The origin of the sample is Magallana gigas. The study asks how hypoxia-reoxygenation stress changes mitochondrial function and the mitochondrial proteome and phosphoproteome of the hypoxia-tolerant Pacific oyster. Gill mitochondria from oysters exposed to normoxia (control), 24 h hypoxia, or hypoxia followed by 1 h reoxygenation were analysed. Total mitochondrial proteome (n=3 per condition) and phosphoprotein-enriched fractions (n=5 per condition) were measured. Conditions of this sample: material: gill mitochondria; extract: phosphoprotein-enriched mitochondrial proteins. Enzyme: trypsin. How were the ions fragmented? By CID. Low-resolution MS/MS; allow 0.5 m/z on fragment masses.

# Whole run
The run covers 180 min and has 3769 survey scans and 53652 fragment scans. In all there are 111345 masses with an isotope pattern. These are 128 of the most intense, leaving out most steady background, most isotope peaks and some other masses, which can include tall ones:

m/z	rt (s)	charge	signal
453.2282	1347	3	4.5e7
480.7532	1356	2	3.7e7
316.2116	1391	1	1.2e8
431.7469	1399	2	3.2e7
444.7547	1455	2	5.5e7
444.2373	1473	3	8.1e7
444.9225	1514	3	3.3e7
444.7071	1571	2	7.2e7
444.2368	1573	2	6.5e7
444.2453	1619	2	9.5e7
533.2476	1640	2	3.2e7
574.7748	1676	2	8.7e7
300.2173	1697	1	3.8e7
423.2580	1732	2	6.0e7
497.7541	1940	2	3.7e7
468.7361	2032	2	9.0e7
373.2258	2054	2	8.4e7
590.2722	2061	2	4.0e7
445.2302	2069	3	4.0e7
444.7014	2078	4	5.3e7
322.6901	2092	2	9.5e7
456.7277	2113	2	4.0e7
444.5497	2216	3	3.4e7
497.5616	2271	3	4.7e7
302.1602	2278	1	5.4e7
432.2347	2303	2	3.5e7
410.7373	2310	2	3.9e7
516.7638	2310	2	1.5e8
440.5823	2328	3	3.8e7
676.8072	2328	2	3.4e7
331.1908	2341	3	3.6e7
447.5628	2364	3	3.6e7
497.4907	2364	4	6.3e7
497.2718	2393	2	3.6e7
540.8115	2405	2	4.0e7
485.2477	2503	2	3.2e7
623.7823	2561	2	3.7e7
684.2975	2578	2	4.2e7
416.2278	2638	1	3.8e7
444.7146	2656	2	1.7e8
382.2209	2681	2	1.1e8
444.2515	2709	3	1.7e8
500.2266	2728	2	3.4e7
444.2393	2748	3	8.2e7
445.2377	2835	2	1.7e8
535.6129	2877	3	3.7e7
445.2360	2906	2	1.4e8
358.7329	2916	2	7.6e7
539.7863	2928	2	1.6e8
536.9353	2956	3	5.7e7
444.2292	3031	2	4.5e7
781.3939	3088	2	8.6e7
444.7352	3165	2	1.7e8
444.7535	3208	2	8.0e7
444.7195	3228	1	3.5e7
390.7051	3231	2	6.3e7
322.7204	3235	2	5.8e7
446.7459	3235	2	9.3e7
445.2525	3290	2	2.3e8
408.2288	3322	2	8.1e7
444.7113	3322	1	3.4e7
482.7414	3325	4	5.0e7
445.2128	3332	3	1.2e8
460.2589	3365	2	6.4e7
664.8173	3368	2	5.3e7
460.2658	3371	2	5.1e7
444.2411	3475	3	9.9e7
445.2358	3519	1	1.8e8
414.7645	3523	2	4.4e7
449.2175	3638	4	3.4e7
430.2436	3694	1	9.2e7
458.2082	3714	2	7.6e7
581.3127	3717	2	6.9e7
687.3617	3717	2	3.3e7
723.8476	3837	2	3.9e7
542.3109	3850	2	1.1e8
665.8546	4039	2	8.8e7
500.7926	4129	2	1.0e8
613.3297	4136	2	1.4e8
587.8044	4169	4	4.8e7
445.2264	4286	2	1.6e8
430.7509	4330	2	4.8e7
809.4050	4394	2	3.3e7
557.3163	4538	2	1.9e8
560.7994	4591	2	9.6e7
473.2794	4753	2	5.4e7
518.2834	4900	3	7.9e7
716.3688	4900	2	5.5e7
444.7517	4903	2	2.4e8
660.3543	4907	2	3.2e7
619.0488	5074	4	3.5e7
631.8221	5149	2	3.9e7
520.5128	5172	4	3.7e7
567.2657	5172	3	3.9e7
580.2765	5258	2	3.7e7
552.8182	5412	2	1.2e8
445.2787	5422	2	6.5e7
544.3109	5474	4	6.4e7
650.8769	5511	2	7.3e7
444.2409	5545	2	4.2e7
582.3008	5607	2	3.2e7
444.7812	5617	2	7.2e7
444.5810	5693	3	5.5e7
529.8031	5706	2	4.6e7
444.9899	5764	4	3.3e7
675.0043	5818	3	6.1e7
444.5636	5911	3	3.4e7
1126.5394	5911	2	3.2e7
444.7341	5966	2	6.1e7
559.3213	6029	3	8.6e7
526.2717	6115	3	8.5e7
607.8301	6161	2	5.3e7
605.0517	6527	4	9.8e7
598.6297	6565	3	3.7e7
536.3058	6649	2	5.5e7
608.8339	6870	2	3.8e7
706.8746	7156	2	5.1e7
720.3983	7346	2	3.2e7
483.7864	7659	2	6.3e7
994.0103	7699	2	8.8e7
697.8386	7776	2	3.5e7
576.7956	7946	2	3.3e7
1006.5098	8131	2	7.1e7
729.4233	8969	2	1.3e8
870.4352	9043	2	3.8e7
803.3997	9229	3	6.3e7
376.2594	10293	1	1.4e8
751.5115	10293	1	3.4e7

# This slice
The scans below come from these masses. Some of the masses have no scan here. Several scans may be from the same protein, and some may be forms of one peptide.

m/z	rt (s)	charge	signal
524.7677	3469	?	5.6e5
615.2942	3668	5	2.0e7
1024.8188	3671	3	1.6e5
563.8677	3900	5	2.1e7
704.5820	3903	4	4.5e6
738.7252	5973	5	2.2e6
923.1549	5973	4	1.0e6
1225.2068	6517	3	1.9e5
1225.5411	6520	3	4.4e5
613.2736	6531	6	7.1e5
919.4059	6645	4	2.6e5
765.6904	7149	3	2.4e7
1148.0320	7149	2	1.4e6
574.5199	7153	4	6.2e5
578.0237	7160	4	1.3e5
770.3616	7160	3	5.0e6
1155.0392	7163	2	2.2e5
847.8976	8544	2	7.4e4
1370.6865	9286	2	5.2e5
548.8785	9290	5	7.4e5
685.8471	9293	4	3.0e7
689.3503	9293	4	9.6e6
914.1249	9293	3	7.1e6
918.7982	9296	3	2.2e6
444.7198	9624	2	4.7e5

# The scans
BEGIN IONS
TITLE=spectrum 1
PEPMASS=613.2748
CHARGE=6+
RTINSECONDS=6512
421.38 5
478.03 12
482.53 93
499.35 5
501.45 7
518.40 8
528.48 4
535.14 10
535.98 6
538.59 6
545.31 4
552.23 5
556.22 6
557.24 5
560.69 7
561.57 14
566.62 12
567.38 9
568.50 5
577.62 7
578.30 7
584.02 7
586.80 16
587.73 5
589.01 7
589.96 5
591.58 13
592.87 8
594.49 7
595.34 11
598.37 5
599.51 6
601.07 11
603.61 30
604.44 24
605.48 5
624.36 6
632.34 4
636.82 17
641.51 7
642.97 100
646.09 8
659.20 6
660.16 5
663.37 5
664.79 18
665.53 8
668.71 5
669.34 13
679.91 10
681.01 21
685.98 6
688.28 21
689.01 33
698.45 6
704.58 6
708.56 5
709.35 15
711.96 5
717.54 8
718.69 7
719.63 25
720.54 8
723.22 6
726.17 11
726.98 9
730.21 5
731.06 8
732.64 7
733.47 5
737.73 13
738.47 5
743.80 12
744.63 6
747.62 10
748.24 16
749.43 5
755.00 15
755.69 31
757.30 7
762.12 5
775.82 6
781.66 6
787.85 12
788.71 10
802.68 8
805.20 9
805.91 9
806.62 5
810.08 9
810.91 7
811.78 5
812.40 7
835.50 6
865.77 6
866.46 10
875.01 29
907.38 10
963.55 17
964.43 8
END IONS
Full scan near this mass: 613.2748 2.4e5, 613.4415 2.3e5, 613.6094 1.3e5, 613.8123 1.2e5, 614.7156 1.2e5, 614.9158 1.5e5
Proposed peptide: KPDDWDDEMDGEWEPPQIDNPEYKGEWKPK via the M+1 peak (confidence 0.35)
Protein: Calreticulin (A0A8W8KPL5, Magallana gigas), if the peptide is right
Ion assignments: 642.97 (y16+++), 757.30 (b6), 717.54 (b12++), 875.01 (b14++ +WE), 669.34 (y5-H2O)

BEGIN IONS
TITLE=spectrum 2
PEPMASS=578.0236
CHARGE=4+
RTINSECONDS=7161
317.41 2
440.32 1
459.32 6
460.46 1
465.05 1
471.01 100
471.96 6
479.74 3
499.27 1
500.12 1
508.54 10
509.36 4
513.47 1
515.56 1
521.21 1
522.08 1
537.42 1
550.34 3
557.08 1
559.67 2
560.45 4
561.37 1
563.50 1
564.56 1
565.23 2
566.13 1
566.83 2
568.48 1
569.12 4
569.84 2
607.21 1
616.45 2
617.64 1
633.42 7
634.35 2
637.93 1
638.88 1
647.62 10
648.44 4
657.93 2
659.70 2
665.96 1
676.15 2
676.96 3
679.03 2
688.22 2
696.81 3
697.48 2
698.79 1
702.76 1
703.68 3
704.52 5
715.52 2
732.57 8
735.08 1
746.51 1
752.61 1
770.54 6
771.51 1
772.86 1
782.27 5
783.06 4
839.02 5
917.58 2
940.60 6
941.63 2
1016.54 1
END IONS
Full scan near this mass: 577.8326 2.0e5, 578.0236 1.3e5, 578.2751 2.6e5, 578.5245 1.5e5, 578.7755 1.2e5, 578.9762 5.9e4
Proposed peptide: LHGDSPYFVMFGPDIC(pam)GPGTK (confidence 0.70)
Protein: Calreticulin (A0A8W8KPL5, Magallana gigas), if the peptide is right
Ion assignments: 633.42 (y6), 508.54 (y10++), 647.62 (y12++ +MF), 839.02 (b15++), 940.60 (y9-H2O), 634.35 (y6 13C)

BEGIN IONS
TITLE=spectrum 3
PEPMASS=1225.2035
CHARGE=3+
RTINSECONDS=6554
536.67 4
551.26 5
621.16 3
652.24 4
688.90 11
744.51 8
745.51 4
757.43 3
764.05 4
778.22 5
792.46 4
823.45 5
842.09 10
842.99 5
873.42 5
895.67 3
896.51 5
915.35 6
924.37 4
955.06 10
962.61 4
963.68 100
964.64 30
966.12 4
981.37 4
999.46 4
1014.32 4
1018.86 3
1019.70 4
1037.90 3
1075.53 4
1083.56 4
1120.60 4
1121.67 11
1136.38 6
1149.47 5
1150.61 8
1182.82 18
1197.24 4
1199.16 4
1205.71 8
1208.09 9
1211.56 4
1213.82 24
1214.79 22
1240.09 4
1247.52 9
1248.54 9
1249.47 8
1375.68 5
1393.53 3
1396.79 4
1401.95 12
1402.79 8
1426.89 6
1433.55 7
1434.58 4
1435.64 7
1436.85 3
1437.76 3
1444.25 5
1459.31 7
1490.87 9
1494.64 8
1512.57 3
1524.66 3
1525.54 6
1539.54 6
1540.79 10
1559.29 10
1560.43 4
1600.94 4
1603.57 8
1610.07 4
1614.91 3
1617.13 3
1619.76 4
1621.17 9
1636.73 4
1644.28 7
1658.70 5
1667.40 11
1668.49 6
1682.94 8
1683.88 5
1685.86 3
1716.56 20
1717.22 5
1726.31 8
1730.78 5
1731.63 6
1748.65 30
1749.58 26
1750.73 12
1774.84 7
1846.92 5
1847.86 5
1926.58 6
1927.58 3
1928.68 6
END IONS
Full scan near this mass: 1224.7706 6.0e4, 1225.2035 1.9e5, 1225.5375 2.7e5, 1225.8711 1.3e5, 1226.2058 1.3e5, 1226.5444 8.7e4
Proposed peptide: KPDDWDDEMDGEWEPPQIDNPEYKGEWKPK (confidence 0.99)
Protein: Calreticulin (A0A8W8KPL5, Magallana gigas)
Ion assignments: 744.51 (y6), 1375.68 (y11), 1490.87 (y12 +D), 1603.57 (y13 +I), 963.68 (y16++ +PPQ), 1459.31 (y24++), 1667.40 (y27++ +DWD), 1182.82 (y29+++ +PD), 757.43 (b6), 1247.52 (b10), 1433.55 (b12 +GE), 1619.76 (b13 +W), 1748.65 (b14 +E), 1401.95 (y23++ or b23++), 745.51 (y6 13C), 1248.54 (b10 13C), 1434.58 (b12 13C), 1749.58 (b14 13C)

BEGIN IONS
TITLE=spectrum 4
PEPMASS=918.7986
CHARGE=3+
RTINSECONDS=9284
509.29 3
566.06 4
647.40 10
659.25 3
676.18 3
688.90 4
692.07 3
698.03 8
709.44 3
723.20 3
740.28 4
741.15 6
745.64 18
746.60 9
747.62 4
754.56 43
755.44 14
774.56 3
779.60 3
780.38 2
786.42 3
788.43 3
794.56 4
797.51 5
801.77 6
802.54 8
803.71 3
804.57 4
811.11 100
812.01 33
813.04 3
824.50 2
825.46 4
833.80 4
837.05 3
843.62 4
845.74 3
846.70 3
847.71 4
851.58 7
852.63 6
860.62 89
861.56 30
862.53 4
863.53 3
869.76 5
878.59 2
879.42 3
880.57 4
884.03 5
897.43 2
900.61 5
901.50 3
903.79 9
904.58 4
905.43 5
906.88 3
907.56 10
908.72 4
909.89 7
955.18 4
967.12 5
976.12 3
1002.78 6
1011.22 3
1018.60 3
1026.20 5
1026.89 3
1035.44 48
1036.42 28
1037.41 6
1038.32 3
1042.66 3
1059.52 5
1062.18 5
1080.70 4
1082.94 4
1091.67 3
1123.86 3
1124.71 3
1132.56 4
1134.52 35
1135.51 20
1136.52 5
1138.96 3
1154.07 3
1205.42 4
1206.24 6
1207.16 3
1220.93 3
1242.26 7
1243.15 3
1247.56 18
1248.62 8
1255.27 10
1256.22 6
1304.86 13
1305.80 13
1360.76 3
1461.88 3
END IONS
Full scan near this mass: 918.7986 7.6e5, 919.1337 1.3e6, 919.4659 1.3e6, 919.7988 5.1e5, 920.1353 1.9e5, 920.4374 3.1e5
Proposed peptide: C(cam)KD(me)DVFTHLYTLIVNPDNSYVVK (confidence 0.40); alternatively C(cam)KDD(me)VFTHLYTLIVNPDNSYVVK (confidence 0.40); alternatively C(cam)K(me)DDVFTHLYTLIVNPDNSYVVK (confidence 0.10)
The doubt is over which residue is modified.
Protein: Calreticulin (A0A8W8KPL5, Magallana gigas)
Ion assignments, taking the likeliest candidate: 709.44 (y6), 824.50 (y7 +D), 1035.44 (y9 +NP), 1134.52 (y10 +V), 1247.56 (y11 +I), 1360.76 (y12 +L), 1461.88 (y13 +T), 647.40 (b10++), 754.56 (b12++ +TL), 811.11 (b13++ +I), 860.62 (b14++ +V), 1255.27 (b21++), 1304.86 (b22++ +V), 1036.42 (y9 13C), 1135.51 (y10 13C), 1248.62 (y11 13C)

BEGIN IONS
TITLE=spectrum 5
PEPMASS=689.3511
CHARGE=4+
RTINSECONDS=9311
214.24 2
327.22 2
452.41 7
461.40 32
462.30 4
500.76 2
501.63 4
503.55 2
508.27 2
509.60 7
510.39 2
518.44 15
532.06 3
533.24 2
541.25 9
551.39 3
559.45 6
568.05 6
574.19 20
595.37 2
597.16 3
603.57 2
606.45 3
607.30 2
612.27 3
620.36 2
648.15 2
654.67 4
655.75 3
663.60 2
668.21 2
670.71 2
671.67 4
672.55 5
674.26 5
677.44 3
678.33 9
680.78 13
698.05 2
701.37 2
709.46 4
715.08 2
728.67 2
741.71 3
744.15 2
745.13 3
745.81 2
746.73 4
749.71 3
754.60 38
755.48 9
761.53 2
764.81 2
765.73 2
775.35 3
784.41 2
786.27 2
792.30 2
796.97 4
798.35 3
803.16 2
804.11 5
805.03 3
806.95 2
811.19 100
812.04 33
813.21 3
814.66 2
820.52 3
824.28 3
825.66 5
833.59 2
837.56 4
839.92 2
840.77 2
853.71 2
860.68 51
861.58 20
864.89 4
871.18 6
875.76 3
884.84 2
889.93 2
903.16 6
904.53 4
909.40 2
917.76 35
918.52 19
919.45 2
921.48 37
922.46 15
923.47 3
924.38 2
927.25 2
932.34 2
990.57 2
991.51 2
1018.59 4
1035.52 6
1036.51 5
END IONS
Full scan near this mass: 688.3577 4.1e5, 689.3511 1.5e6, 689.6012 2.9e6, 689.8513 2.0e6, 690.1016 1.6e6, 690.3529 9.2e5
Proposed peptide: not identified

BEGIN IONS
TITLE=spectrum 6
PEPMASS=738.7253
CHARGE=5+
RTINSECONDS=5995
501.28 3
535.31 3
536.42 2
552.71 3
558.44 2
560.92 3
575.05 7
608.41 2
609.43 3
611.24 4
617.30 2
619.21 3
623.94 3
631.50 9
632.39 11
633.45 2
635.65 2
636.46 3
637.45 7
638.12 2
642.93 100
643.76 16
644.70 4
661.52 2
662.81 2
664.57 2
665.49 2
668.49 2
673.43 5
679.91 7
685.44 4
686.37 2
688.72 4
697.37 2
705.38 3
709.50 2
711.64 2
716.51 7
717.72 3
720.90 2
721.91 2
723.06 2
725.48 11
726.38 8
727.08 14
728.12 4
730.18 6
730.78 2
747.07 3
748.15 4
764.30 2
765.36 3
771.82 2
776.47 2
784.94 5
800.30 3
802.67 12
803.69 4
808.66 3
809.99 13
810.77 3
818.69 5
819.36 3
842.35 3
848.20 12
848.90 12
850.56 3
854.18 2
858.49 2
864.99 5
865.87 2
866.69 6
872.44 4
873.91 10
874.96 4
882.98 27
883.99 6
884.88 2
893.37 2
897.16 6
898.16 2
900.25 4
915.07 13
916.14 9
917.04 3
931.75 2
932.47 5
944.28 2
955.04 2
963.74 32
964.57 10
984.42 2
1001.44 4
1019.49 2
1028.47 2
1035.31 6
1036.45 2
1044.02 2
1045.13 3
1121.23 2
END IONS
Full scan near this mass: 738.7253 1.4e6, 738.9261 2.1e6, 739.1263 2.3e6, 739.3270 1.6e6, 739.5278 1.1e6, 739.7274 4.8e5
Proposed peptide: KPDDWDDEM(ox)DGEWEPPQIDNPEYKGEWKPK (confidence 0.90)
Protein: Calreticulin (A0A8W8KPL5, Magallana gigas)
Ion assignments: 631.50 (y10++), 802.67 (y13++ +IDN), 915.07 (y15++ +PQ), 963.74 (y16++ +P), 642.93 (y16+++), 809.99 (y20+++), 848.20 (y21+++ +D), 1001.44 (b8), 632.39 (b10++ +M(ox)D), 725.48 (b12++ +GE), 882.98 (b14++ +WE)

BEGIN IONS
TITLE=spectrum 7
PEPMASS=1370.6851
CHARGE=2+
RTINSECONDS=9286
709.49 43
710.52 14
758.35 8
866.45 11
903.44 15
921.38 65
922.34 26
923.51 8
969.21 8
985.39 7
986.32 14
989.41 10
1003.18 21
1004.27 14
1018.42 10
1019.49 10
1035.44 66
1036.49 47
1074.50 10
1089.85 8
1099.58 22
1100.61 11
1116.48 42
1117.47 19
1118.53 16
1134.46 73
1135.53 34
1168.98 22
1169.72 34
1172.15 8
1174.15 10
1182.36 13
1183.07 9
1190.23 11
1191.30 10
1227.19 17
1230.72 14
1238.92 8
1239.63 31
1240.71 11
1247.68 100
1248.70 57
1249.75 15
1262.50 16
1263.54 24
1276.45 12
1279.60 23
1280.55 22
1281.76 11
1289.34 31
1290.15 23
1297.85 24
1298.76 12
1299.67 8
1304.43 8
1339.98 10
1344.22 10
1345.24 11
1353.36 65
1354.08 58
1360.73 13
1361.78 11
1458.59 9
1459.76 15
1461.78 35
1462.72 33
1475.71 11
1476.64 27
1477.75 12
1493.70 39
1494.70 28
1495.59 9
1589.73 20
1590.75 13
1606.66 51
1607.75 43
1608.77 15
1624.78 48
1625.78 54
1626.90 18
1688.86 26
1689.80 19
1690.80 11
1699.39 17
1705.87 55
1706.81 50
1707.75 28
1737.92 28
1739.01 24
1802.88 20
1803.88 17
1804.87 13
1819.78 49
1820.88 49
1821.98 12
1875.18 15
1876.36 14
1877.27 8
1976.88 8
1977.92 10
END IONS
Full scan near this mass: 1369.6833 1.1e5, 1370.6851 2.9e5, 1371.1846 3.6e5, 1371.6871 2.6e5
Proposed peptide: C(cam)KDDVFTHLYTLIVNPDNSYVVK (confidence 0.99)
Protein: Calreticulin (A0A8W8KPL5, Magallana gigas)
Ion assignments: 709.49 (y6), 921.38 (y8 +PD), 1035.44 (y9 +N), 1134.46 (y10 +V), 1247.68 (y11 +I), 1360.73 (y12 +L), 1461.78 (y13 +T), 1624.78 (y14 +Y), 1737.92 (y15 +L), 866.45 (b7), 1116.48 (b9 +HL), 1279.60 (b10 +Y), 1493.70 (b12 +TL), 1606.66 (b13 +I), 1705.87 (b14 +V), 1819.78 (b15 +N), 903.44 (y8-H2O), 1018.42 (y9-NH3), 985.39 (b8-H2O), 986.32 (b8-NH3), 1262.50 (b10-NH3), 1475.71 (b12-H2O), 1476.64 (b12-NH3), 1589.73 (b13-NH3), 1688.86 (b14-NH3), 1802.88 (b15-NH3), 710.52 (y6 13C), 922.34 (y8 13C), 1036.49 (y9 13C), 1135.53 (y10 13C), 1248.70 (y11 13C), 1280.55 (b10 13C), 1462.72 (y13 13C), 1477.75 (b12-NH3 13C), 1494.70 (b12 13C), 1590.75 (b13-NH3 13C), 1607.75 (b13 13C), 1625.78 (y14 13C), 1689.80 (b14-NH3 13C), 1706.81 (b14 13C), 1739.01 (y15 13C), 1803.88 (b15-NH3 13C), 1820.88 (b15 13C)

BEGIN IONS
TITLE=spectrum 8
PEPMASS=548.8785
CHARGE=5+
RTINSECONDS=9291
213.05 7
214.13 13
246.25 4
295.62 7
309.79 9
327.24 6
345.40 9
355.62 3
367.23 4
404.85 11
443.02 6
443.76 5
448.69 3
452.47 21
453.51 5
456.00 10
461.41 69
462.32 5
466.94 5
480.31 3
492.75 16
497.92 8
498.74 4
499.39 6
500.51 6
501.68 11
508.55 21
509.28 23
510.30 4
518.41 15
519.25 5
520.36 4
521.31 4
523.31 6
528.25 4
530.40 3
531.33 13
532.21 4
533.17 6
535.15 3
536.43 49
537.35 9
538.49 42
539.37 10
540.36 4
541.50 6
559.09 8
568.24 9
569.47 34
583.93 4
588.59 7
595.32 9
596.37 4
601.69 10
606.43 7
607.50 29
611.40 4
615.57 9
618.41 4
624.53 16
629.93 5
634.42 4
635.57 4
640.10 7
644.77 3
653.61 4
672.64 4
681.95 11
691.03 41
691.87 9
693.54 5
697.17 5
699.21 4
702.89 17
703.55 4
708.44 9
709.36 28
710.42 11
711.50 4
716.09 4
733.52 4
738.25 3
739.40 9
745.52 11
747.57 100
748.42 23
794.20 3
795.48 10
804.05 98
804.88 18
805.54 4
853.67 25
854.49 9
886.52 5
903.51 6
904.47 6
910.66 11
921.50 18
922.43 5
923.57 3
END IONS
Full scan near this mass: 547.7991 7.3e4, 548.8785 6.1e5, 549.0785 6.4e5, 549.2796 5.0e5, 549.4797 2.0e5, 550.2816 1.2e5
Proposed peptide: C(cam)KDDVFTHLYTLIVNPDNSYVVK (confidence 0.99)
Protein: Calreticulin (A0A8W8KPL5, Magallana gigas)
Ion assignments: 246.25 (y2 +VK), 345.40 (y3 +V), 595.32 (y5 +SY), 709.36 (y6 +N), 921.50 (y8 +PD), 518.41 (y9++ +N), 624.53 (y11++ +IV), 618.41 (b5), 309.79 (b5++), 691.03 (b11++), 747.57 (b12++ +L), 804.05 (b13++ +I), 536.43 (b13+++), 853.67 (b14++ +V), 569.47 (b14+++), 910.66 (b15++ +N), 607.50 (b15+++), 681.95 (b11-H2O++), 596.37 (y5 13C), 710.42 (y6 13C), 922.43 (y8 13C)

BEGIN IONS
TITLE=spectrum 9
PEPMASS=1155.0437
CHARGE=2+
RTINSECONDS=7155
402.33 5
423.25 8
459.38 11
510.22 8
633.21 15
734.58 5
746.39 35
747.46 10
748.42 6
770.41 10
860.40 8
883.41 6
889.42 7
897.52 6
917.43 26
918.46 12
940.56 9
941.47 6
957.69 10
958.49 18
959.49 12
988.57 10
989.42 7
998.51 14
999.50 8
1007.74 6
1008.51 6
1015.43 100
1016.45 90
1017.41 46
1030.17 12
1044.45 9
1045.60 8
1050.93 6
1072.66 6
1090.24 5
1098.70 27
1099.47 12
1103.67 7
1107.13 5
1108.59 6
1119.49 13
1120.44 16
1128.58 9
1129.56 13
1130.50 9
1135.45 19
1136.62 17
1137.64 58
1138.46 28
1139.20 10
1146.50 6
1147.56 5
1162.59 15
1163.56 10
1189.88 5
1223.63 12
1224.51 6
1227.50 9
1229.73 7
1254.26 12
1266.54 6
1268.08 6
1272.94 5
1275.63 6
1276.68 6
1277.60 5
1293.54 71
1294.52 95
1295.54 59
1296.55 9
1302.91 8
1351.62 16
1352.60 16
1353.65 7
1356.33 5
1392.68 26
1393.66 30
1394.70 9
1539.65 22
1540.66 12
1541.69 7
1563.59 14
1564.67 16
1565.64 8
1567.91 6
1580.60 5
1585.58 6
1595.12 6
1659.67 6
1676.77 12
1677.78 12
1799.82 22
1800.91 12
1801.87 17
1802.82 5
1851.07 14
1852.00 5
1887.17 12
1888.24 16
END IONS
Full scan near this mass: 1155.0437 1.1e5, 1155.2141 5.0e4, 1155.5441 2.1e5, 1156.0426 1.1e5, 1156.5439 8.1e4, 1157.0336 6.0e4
Proposed peptide: LHGDSPYFVMFGPDIC(pam)GPGTK (confidence 0.90)
Protein: Calreticulin (A0A8W8KPL5, Magallana gigas)
Ion assignments: 402.33 (y4), 633.21 (y6 +C(pam)G), 746.39 (y7 +I), 958.49 (y9 +PD), 1015.43 (y10 +G), 1162.59 (y11 +F), 1293.54 (y12 +M), 1392.68 (y13 +V), 1539.65 (y14 +F), 1799.82 (y16 +PY), 1030.17 (y19++ +GDS), 1098.70 (y20++ +H), 423.25 (b4), 510.22 (b5 +S), 917.43 (b8 +PYF), 1294.52 (b11 +VMF), 1351.62 (b12 +G), 1563.59 (b14 +PD), 1676.77 (b15 +I), 1275.63 (y12-H2O), 1129.56 (b10-H2O), 889.42 (a8), 1119.49 (a10), 1266.54 (a11), 770.41 (b7 or y14++), 998.51 (b9-H2O or y10-NH3), 747.46 (y7 13C), 918.46 (b8 13C), 959.49 (y9 13C), 1130.50 (b10-H2O 13C), 1163.56 (y11 13C), 1276.68 (y12-H2O 13C), 1295.54 (b11 13C), 1352.60 (b12 13C), 1540.66 (y14 13C), 1564.67 (b14 13C), 1677.78 (b15 13C), 1800.91 (y16 13C)

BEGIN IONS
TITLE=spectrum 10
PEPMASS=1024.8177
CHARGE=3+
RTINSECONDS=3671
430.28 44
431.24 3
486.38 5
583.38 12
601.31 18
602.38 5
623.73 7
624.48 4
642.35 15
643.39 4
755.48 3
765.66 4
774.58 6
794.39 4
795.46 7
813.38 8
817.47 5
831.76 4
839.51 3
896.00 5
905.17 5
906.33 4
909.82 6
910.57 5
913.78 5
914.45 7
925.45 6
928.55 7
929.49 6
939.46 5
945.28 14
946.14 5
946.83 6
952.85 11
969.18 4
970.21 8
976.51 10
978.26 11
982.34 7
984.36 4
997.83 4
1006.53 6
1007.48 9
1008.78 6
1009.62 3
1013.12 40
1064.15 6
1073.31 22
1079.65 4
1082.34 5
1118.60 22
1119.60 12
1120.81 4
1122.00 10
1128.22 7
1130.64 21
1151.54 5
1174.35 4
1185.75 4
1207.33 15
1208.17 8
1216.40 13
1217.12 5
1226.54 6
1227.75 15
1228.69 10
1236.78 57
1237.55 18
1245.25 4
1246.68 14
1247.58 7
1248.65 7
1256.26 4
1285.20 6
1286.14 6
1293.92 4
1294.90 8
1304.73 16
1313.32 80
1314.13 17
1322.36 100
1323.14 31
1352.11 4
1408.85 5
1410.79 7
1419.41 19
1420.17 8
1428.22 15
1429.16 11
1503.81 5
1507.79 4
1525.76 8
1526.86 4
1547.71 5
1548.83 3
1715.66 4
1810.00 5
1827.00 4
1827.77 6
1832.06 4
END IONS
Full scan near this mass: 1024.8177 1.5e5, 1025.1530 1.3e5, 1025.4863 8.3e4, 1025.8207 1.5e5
Proposed peptide: EKIDDPDDKKPEDWDKPEHIPDPDAK (confidence 0.99)
Protein: Calreticulin (A0A8W8KPL5, Magallana gigas)
Ion assignments: 430.28 (y4), 642.35 (y6 +PD), 755.48 (y7 +I), 1118.60 (y10 +PEH), 1246.68 (y11 +K), 1547.71 (y13 +WD), 774.58 (y13++), 945.28 (y16++ +PED), 1073.31 (y18++ +KK), 1130.64 (y19++ +D), 1236.78 (y21++ +PD), 486.38 (b4), 601.31 (b5 +D), 813.38 (b7 +PD), 928.55 (b8 +D), 1410.79 (b12), 1525.76 (b13 +D), 978.26 (b16++ +WDK), 1216.40 (b20++), 1322.36 (b22++ +PD), 1428.22 (b24++ +PD), 952.85 (b24+++), 1227.75 (y21-H2O++), 583.38 (b5-H2O), 795.46 (b7-H2O), 1207.33 (b20-H2O++), 1313.32 (b22-H2O++), 1419.41 (b24-H2O++), 431.24 (y4 13C), 602.38 (b5 13C), 643.39 (y6 13C), 1119.60 (y10 13C), 1247.58 (y11 13C), 1526.86 (b13 13C), 1548.83 (y13 13C)

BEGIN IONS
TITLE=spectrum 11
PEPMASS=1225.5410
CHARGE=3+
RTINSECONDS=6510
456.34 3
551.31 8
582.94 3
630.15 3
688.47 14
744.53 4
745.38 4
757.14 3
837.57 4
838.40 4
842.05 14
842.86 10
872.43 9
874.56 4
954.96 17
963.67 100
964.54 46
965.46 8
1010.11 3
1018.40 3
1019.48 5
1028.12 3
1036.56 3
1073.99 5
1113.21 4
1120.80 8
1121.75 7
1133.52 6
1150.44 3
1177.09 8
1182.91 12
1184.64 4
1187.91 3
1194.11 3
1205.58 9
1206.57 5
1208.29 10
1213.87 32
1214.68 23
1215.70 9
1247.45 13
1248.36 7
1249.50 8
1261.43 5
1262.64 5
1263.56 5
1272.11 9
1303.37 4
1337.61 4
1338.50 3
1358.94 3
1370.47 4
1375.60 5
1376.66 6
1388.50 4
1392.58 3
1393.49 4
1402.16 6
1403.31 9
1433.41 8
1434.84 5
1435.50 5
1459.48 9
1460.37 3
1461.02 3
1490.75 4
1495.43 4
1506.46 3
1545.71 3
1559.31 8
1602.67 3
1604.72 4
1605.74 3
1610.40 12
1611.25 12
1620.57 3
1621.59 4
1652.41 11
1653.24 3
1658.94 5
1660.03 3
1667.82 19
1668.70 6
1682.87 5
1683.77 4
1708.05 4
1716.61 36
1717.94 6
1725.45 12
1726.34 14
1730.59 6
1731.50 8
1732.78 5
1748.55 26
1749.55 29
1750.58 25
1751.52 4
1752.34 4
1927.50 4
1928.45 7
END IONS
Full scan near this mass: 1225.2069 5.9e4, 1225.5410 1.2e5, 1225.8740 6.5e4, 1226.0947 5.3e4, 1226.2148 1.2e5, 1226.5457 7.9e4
Compared with scan 3, this peptide measures about 1.01 Da heavier. Shared peaks include scan 3's b14, y6, y11, y12, y16++, y24++, y27++ and y29+++.
Proposed peptide: KPDDWDDEMDGEWEPPQ(deam)IDNPEYKGEWKPK (confidence 0.75); alternatively KPDDWDDEMDGEWEPPQIDN(deam)PEYKGEWKPK (confidence 0.05)
The doubt is over which residue is modified.
Protein: Calreticulin (A0A8W8KPL5, Magallana gigas), if the peptide is right
Ion assignments, taking the likeliest candidate: 744.53 (y6), 1375.60 (y11), 688.47 (y11++), 1490.75 (y12 +D), 1732.78 (y14 +Q(deam)I), 963.67 (y16++ +PP), 1272.11 (y21++), 1337.61 (y22++ +M), 1459.48 (y24++ +DE), 1610.40 (y26++ +WD), 1667.82 (y27++ +D), 1725.45 (y28++ +D), 1182.91 (y29+++ +P), 456.34 (b4), 757.14 (b6 +WD), 1247.45 (b10), 1433.41 (b12 +GE), 1748.55 (b14 +WE), 1036.56 (b17++ +PPQ(deam)), 1559.31 (b26++), 1652.41 (b27++ +W), 1716.61 (b28++ +K), 954.96 (y16-H2O++), 1205.58 (y20-H2O++), 1730.59 (b14-H2O), 1731.50 (b14-NH3), 872.43 (y7 or b7), 1248.36 (b10 13C), 1749.55 (b14 13C)

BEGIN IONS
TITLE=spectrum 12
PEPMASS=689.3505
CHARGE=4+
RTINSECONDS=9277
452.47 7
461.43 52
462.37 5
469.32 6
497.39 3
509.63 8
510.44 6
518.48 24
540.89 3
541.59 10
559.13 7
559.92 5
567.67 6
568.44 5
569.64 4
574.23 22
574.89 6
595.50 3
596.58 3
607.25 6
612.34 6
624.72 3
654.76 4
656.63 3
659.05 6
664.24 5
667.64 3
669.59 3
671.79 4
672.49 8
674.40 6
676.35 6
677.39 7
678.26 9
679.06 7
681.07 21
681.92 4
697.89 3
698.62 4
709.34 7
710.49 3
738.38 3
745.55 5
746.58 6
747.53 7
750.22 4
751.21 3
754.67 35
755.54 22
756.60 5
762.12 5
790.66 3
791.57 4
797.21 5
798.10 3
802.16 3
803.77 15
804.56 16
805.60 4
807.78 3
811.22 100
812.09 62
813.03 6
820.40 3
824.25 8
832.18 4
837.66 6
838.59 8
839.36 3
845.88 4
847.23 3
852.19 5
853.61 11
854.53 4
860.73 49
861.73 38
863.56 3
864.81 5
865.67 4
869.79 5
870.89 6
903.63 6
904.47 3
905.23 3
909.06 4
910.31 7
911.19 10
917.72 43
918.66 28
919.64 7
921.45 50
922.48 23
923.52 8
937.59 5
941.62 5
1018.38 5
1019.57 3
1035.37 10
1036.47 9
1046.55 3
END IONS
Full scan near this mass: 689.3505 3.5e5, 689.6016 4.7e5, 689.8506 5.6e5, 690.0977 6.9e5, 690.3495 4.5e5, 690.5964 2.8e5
Proposed peptide: C(cam)KD(me)DVFTHLYTLIVNPDNSYVVK (confidence 0.40); alternatively C(cam)KDD(me)VFTHLYTLIVNPDNSYVVK (confidence 0.40); alternatively C(cam)K(me)DDVFTHLYTLIVNPDNSYVVK (confidence 0.10)
The doubt is over which residue is modified.
Protein: Calreticulin (A0A8W8KPL5, Magallana gigas)
Ion assignments, taking the likeliest candidate: 709.34 (y6), 921.45 (y8 +PD), 461.43 (y8++), 1035.37 (y9 +N), 518.48 (y9++), 681.07 (y12++ +LIV), 754.67 (b12++), 811.22 (b13++ +I), 860.73 (b14++ +V), 574.23 (b14+++), 917.72 (b15++ +N), 710.49 (y6 13C), 922.48 (y8 13C)

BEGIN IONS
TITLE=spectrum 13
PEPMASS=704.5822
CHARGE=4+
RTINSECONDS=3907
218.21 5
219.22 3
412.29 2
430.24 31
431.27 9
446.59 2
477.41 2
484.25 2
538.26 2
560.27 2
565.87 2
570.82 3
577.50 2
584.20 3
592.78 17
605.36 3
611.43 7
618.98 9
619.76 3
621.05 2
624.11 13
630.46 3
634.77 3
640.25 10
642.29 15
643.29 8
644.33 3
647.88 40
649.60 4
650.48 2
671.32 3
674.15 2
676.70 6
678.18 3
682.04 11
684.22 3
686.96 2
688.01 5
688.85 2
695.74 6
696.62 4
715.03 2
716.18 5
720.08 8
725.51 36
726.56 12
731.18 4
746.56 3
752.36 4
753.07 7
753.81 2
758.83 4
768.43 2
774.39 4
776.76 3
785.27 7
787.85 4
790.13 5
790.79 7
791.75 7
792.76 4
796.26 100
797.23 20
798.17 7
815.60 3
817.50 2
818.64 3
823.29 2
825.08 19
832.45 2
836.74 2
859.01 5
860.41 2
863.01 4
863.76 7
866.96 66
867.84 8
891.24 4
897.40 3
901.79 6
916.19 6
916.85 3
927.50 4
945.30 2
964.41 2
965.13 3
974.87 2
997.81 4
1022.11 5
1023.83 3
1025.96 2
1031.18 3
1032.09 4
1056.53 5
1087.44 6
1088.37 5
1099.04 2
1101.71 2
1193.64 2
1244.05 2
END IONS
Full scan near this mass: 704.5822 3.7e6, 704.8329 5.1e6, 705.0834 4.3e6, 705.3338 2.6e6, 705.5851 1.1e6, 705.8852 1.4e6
Against scan 10, this peptide measures about 257.13 Da lighter. The peaks in common include that scan's y4, y6 and y13++. Shifted by that mass, divided by the ion's charge: that scan's b8 to 671.32 (b6 here), b24+++ to 866.96 (b22+++ here).
Proposed peptide: IDDPDDKKPEDWDKPEHIPDPDAK (confidence 0.99)
Protein: Calreticulin (A0A8W8KPL5, Magallana gigas)
Ion assignments: 218.21 (y2 +AK), 430.24 (y4 +PD), 642.29 (y6 +PD), 774.39 (y13++), 825.08 (y21+++), 671.32 (b6), 927.50 (b8 +KK), 725.51 (b18+++), 796.26 (b20+++ +PD), 866.96 (b22+++ +PD), 538.26 (b5-H2O), 624.11 (y11++ or y6-H2O), 431.27 (y4 13C), 643.29 (y6 13C)

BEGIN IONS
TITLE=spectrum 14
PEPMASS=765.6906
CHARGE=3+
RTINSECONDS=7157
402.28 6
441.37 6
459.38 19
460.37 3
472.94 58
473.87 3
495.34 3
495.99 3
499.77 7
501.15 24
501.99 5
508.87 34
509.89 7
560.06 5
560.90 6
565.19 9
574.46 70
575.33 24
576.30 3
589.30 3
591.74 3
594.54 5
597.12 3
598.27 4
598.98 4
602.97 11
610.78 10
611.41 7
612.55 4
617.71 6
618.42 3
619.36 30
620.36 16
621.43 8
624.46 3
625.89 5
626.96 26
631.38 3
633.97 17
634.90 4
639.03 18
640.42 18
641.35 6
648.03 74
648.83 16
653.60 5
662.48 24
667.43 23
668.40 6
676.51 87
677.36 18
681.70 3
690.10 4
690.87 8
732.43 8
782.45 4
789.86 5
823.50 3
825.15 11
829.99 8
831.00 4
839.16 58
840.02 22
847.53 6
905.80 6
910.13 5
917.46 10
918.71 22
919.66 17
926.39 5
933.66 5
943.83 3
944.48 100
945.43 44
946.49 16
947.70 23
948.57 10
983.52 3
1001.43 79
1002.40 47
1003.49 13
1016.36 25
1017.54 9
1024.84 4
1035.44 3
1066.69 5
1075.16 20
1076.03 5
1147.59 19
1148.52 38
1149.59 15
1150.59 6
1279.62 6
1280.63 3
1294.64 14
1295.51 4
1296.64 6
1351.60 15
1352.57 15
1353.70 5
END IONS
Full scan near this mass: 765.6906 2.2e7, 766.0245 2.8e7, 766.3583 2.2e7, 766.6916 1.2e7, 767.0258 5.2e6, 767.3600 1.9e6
Relative to scan 9, this peptide measures about 14.02 Da lighter. Shared peaks include that scan's b8, b11, b12 and y4. Shifted by that mass: that scan's y6 to 619.36, y7 to 732.43, y9 to 944.48, y10 to 1001.43, y11 to 1148.52.
Proposed peptide: LHGDSPYFVMFGPDIC(cam)GPGTK (confidence 0.99)
Protein: Calreticulin (A0A8W8KPL5, Magallana gigas)
Ion assignments: 402.28 (y4), 619.36 (y6 +C(cam)G), 732.43 (y7 +I), 847.53 (y8 +D), 944.48 (y9 +P), 472.94 (y9++), 1001.43 (y10 +G), 501.15 (y10++), 1148.52 (y11 +F), 1279.62 (y12 +M), 640.42 (y12++), 917.46 (b8), 508.87 (b9++ +V), 1147.59 (b10 +M), 574.46 (b10++), 1294.64 (b11 +F), 648.03 (b11++), 1351.60 (b12 +G), 676.51 (b12++), 782.45 (b14++ +PD), 839.16 (b15++ +I), 947.70 (b17++ +C(cam)G), 1075.16 (b20++ +PGT), 983.52 (y10-H2O), 589.30 (b6-H2O), 639.03 (b11-H2O++), 667.43 (b12-H2O++), 829.99 (b15-H2O++), 459.38 (y5 or b8++), 620.36 (y6 13C), 945.43 (y9 13C), 1002.40 (y10 13C), 1149.59 (y11 13C), 1280.63 (y12 13C), 1295.51 (b11 13C), 1352.57 (b12 13C)

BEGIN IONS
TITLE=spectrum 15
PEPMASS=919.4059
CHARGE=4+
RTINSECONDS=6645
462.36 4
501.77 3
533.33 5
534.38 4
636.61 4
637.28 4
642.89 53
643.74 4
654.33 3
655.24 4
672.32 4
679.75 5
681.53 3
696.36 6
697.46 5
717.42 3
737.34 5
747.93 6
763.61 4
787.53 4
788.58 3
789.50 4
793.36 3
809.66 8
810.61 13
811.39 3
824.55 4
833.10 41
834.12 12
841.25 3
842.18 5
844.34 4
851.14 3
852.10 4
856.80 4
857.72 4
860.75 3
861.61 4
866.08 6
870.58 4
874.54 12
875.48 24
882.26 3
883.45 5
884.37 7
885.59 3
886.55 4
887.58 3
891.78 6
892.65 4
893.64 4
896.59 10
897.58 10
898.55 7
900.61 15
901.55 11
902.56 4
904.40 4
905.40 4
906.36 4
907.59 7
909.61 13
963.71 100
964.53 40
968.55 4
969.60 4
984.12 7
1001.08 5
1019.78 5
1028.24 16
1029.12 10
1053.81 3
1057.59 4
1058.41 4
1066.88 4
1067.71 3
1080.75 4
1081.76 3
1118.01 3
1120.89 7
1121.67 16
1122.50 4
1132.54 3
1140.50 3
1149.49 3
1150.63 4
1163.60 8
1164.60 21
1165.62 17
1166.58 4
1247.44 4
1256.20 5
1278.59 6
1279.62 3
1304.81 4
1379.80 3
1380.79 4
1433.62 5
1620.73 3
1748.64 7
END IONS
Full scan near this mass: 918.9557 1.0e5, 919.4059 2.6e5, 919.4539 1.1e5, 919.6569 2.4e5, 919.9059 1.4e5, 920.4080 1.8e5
Proposed peptide: KPDDWDDEMDGEWEPPQIDNPEYKGEWKPK via the M+1 peak (confidence 0.50)
Protein: Calreticulin (A0A8W8KPL5, Magallana gigas), if the peptide is right
Ion assignments: 1164.60 (y9), 963.71 (y16++), 642.89 (y16+++), 1028.24 (y17++ +E), 1132.54 (b9), 1247.44 (b10 +D), 1433.62 (b12 +GE), 810.61 (b13++ +W), 1748.64 (b14 +E), 1165.62 (y9 13C)

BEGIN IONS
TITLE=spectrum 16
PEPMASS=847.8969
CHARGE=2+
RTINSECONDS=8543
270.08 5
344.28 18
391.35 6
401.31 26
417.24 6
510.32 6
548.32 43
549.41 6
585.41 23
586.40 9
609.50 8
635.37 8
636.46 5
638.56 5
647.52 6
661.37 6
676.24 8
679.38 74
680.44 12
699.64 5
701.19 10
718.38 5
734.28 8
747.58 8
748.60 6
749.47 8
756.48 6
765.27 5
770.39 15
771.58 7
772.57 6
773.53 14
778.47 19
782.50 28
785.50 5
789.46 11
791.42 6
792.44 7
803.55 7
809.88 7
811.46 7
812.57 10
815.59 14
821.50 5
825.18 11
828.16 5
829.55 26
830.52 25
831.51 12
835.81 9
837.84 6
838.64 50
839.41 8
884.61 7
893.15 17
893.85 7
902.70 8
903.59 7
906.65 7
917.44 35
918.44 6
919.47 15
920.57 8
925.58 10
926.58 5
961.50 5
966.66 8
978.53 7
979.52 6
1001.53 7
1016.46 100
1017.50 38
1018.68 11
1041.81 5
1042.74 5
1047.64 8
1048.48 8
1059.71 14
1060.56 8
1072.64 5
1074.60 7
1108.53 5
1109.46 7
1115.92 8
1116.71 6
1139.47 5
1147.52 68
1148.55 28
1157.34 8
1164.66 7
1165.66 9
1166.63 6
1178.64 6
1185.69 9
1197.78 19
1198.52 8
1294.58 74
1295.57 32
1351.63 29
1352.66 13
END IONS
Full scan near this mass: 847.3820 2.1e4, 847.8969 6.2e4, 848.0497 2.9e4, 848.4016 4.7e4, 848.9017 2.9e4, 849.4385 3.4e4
Relative to scan 14, the neutral mass is about 600.27 Da lighter. Recurring here: that scan's b8, b10, b11 and b12. Moved by the same mass: that scan's y9 to 344.28 (y3 here), y10 to 401.31 (y4 here), y11 to 548.32 (y5 here), y12 to 679.38 (y6 here).
Proposed peptide: LHGDSPYFVMFGPDI (confidence 0.99)
Protein: Calreticulin (A0A8W8KPL5, Magallana gigas)
Ion assignments: 344.28 (y3 +PDI), 401.31 (y4 +G), 548.32 (y5 +F), 679.38 (y6 +M), 778.47 (y7 +V), 925.58 (y8 +F), 1185.69 (y10 +PY), 791.42 (y14++), 510.32 (b5), 770.39 (b7 +PY), 917.44 (b8 +F), 1016.46 (b9 +V), 1147.52 (b10 +M), 1294.58 (b11 +F), 1351.63 (b12 +G), 661.37 (y6-H2O), 782.50 (b14++ or y14-H2O++), 838.64 (precursor-H2O++), 549.41 (y5 13C), 680.44 (y6 13C), 771.58 (b7 13C), 918.44 (b8 13C), 926.58 (y8 13C), 1017.50 (b9 13C), 1148.55 (b10 13C), 1295.57 (b11 13C), 1352.66 (b12 13C)

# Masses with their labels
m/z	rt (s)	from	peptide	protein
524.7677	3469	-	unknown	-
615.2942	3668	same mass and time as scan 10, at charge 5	EKIDDPDDKKPEDWDKPEHIPDPDAK	Calreticulin (A0A8W8KPL5)
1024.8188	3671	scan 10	EKIDDPDDKKPEDWDKPEHIPDPDAK	Calreticulin (A0A8W8KPL5)
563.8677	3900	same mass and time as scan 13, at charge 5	IDDPDDKKPEDWDKPEHIPDPDAK	Calreticulin (A0A8W8KPL5)
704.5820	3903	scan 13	IDDPDDKKPEDWDKPEHIPDPDAK	Calreticulin (A0A8W8KPL5)
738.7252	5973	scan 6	KPDDWDDEM(ox)DGEWEPPQIDNPEYKGEWKPK	Calreticulin (A0A8W8KPL5)
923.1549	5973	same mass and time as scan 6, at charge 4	KPDDWDDEM(ox)DGEWEPPQIDNPEYKGEWKPK	Calreticulin (A0A8W8KPL5)
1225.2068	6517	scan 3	KPDDWDDEMDGEWEPPQIDNPEYKGEWKPK	Calreticulin (A0A8W8KPL5)
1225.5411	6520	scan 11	KPDDWDDEMDGEWEPPQ(deam)IDNPEYKGEWKPK (uncertain)	Calreticulin (A0A8W8KPL5), if the peptide is right
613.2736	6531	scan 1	KPDDWDDEMDGEWEPPQIDNPEYKGEWKPK via the M+1 peak (only a guess)	Calreticulin (A0A8W8KPL5), if the peptide is right
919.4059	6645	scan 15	KPDDWDDEMDGEWEPPQIDNPEYKGEWKPK via the M+1 peak (uncertain)	Calreticulin (A0A8W8KPL5), if the peptide is right
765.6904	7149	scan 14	LHGDSPYFVMFGPDIC(cam)GPGTK	Calreticulin (A0A8W8KPL5)
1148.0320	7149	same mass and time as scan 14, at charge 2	LHGDSPYFVMFGPDIC(cam)GPGTK	Calreticulin (A0A8W8KPL5)
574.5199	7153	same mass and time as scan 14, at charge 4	LHGDSPYFVMFGPDIC(cam)GPGTK	Calreticulin (A0A8W8KPL5)
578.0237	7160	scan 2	LHGDSPYFVMFGPDIC(pam)GPGTK (uncertain)	Calreticulin (A0A8W8KPL5), if the peptide is right
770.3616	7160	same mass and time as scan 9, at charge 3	LHGDSPYFVMFGPDIC(pam)GPGTK	Calreticulin (A0A8W8KPL5)
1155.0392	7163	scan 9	LHGDSPYFVMFGPDIC(pam)GPGTK	Calreticulin (A0A8W8KPL5)
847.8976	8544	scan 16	LHGDSPYFVMFGPDI	Calreticulin (A0A8W8KPL5)
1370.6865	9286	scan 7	C(cam)KDDVFTHLYTLIVNPDNSYVVK	Calreticulin (A0A8W8KPL5)
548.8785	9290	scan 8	C(cam)KDDVFTHLYTLIVNPDNSYVVK	Calreticulin (A0A8W8KPL5)
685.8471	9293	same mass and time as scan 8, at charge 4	C(cam)KDDVFTHLYTLIVNPDNSYVVK	Calreticulin (A0A8W8KPL5)
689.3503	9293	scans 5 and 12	C(cam)KD(me)DVFTHLYTLIVNPDNSYVVK (site uncertain)	Calreticulin (A0A8W8KPL5)
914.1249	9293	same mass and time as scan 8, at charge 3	C(cam)KDDVFTHLYTLIVNPDNSYVVK	Calreticulin (A0A8W8KPL5)
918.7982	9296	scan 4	C(cam)KD(me)DVFTHLYTLIVNPDNSYVVK (site uncertain)	Calreticulin (A0A8W8KPL5)
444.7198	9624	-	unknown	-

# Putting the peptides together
- Scans 3, 4, 6, 7, 8, 9, 10, 12, 13, 14 and 16: 6 peptides of Calreticulin (A0A8W8KPL5, Magallana gigas). These scans cover residues 150-170, 191-213 and 251-306 of its 442 residues. Scans 1, 2, 11 and 15 may belong here too.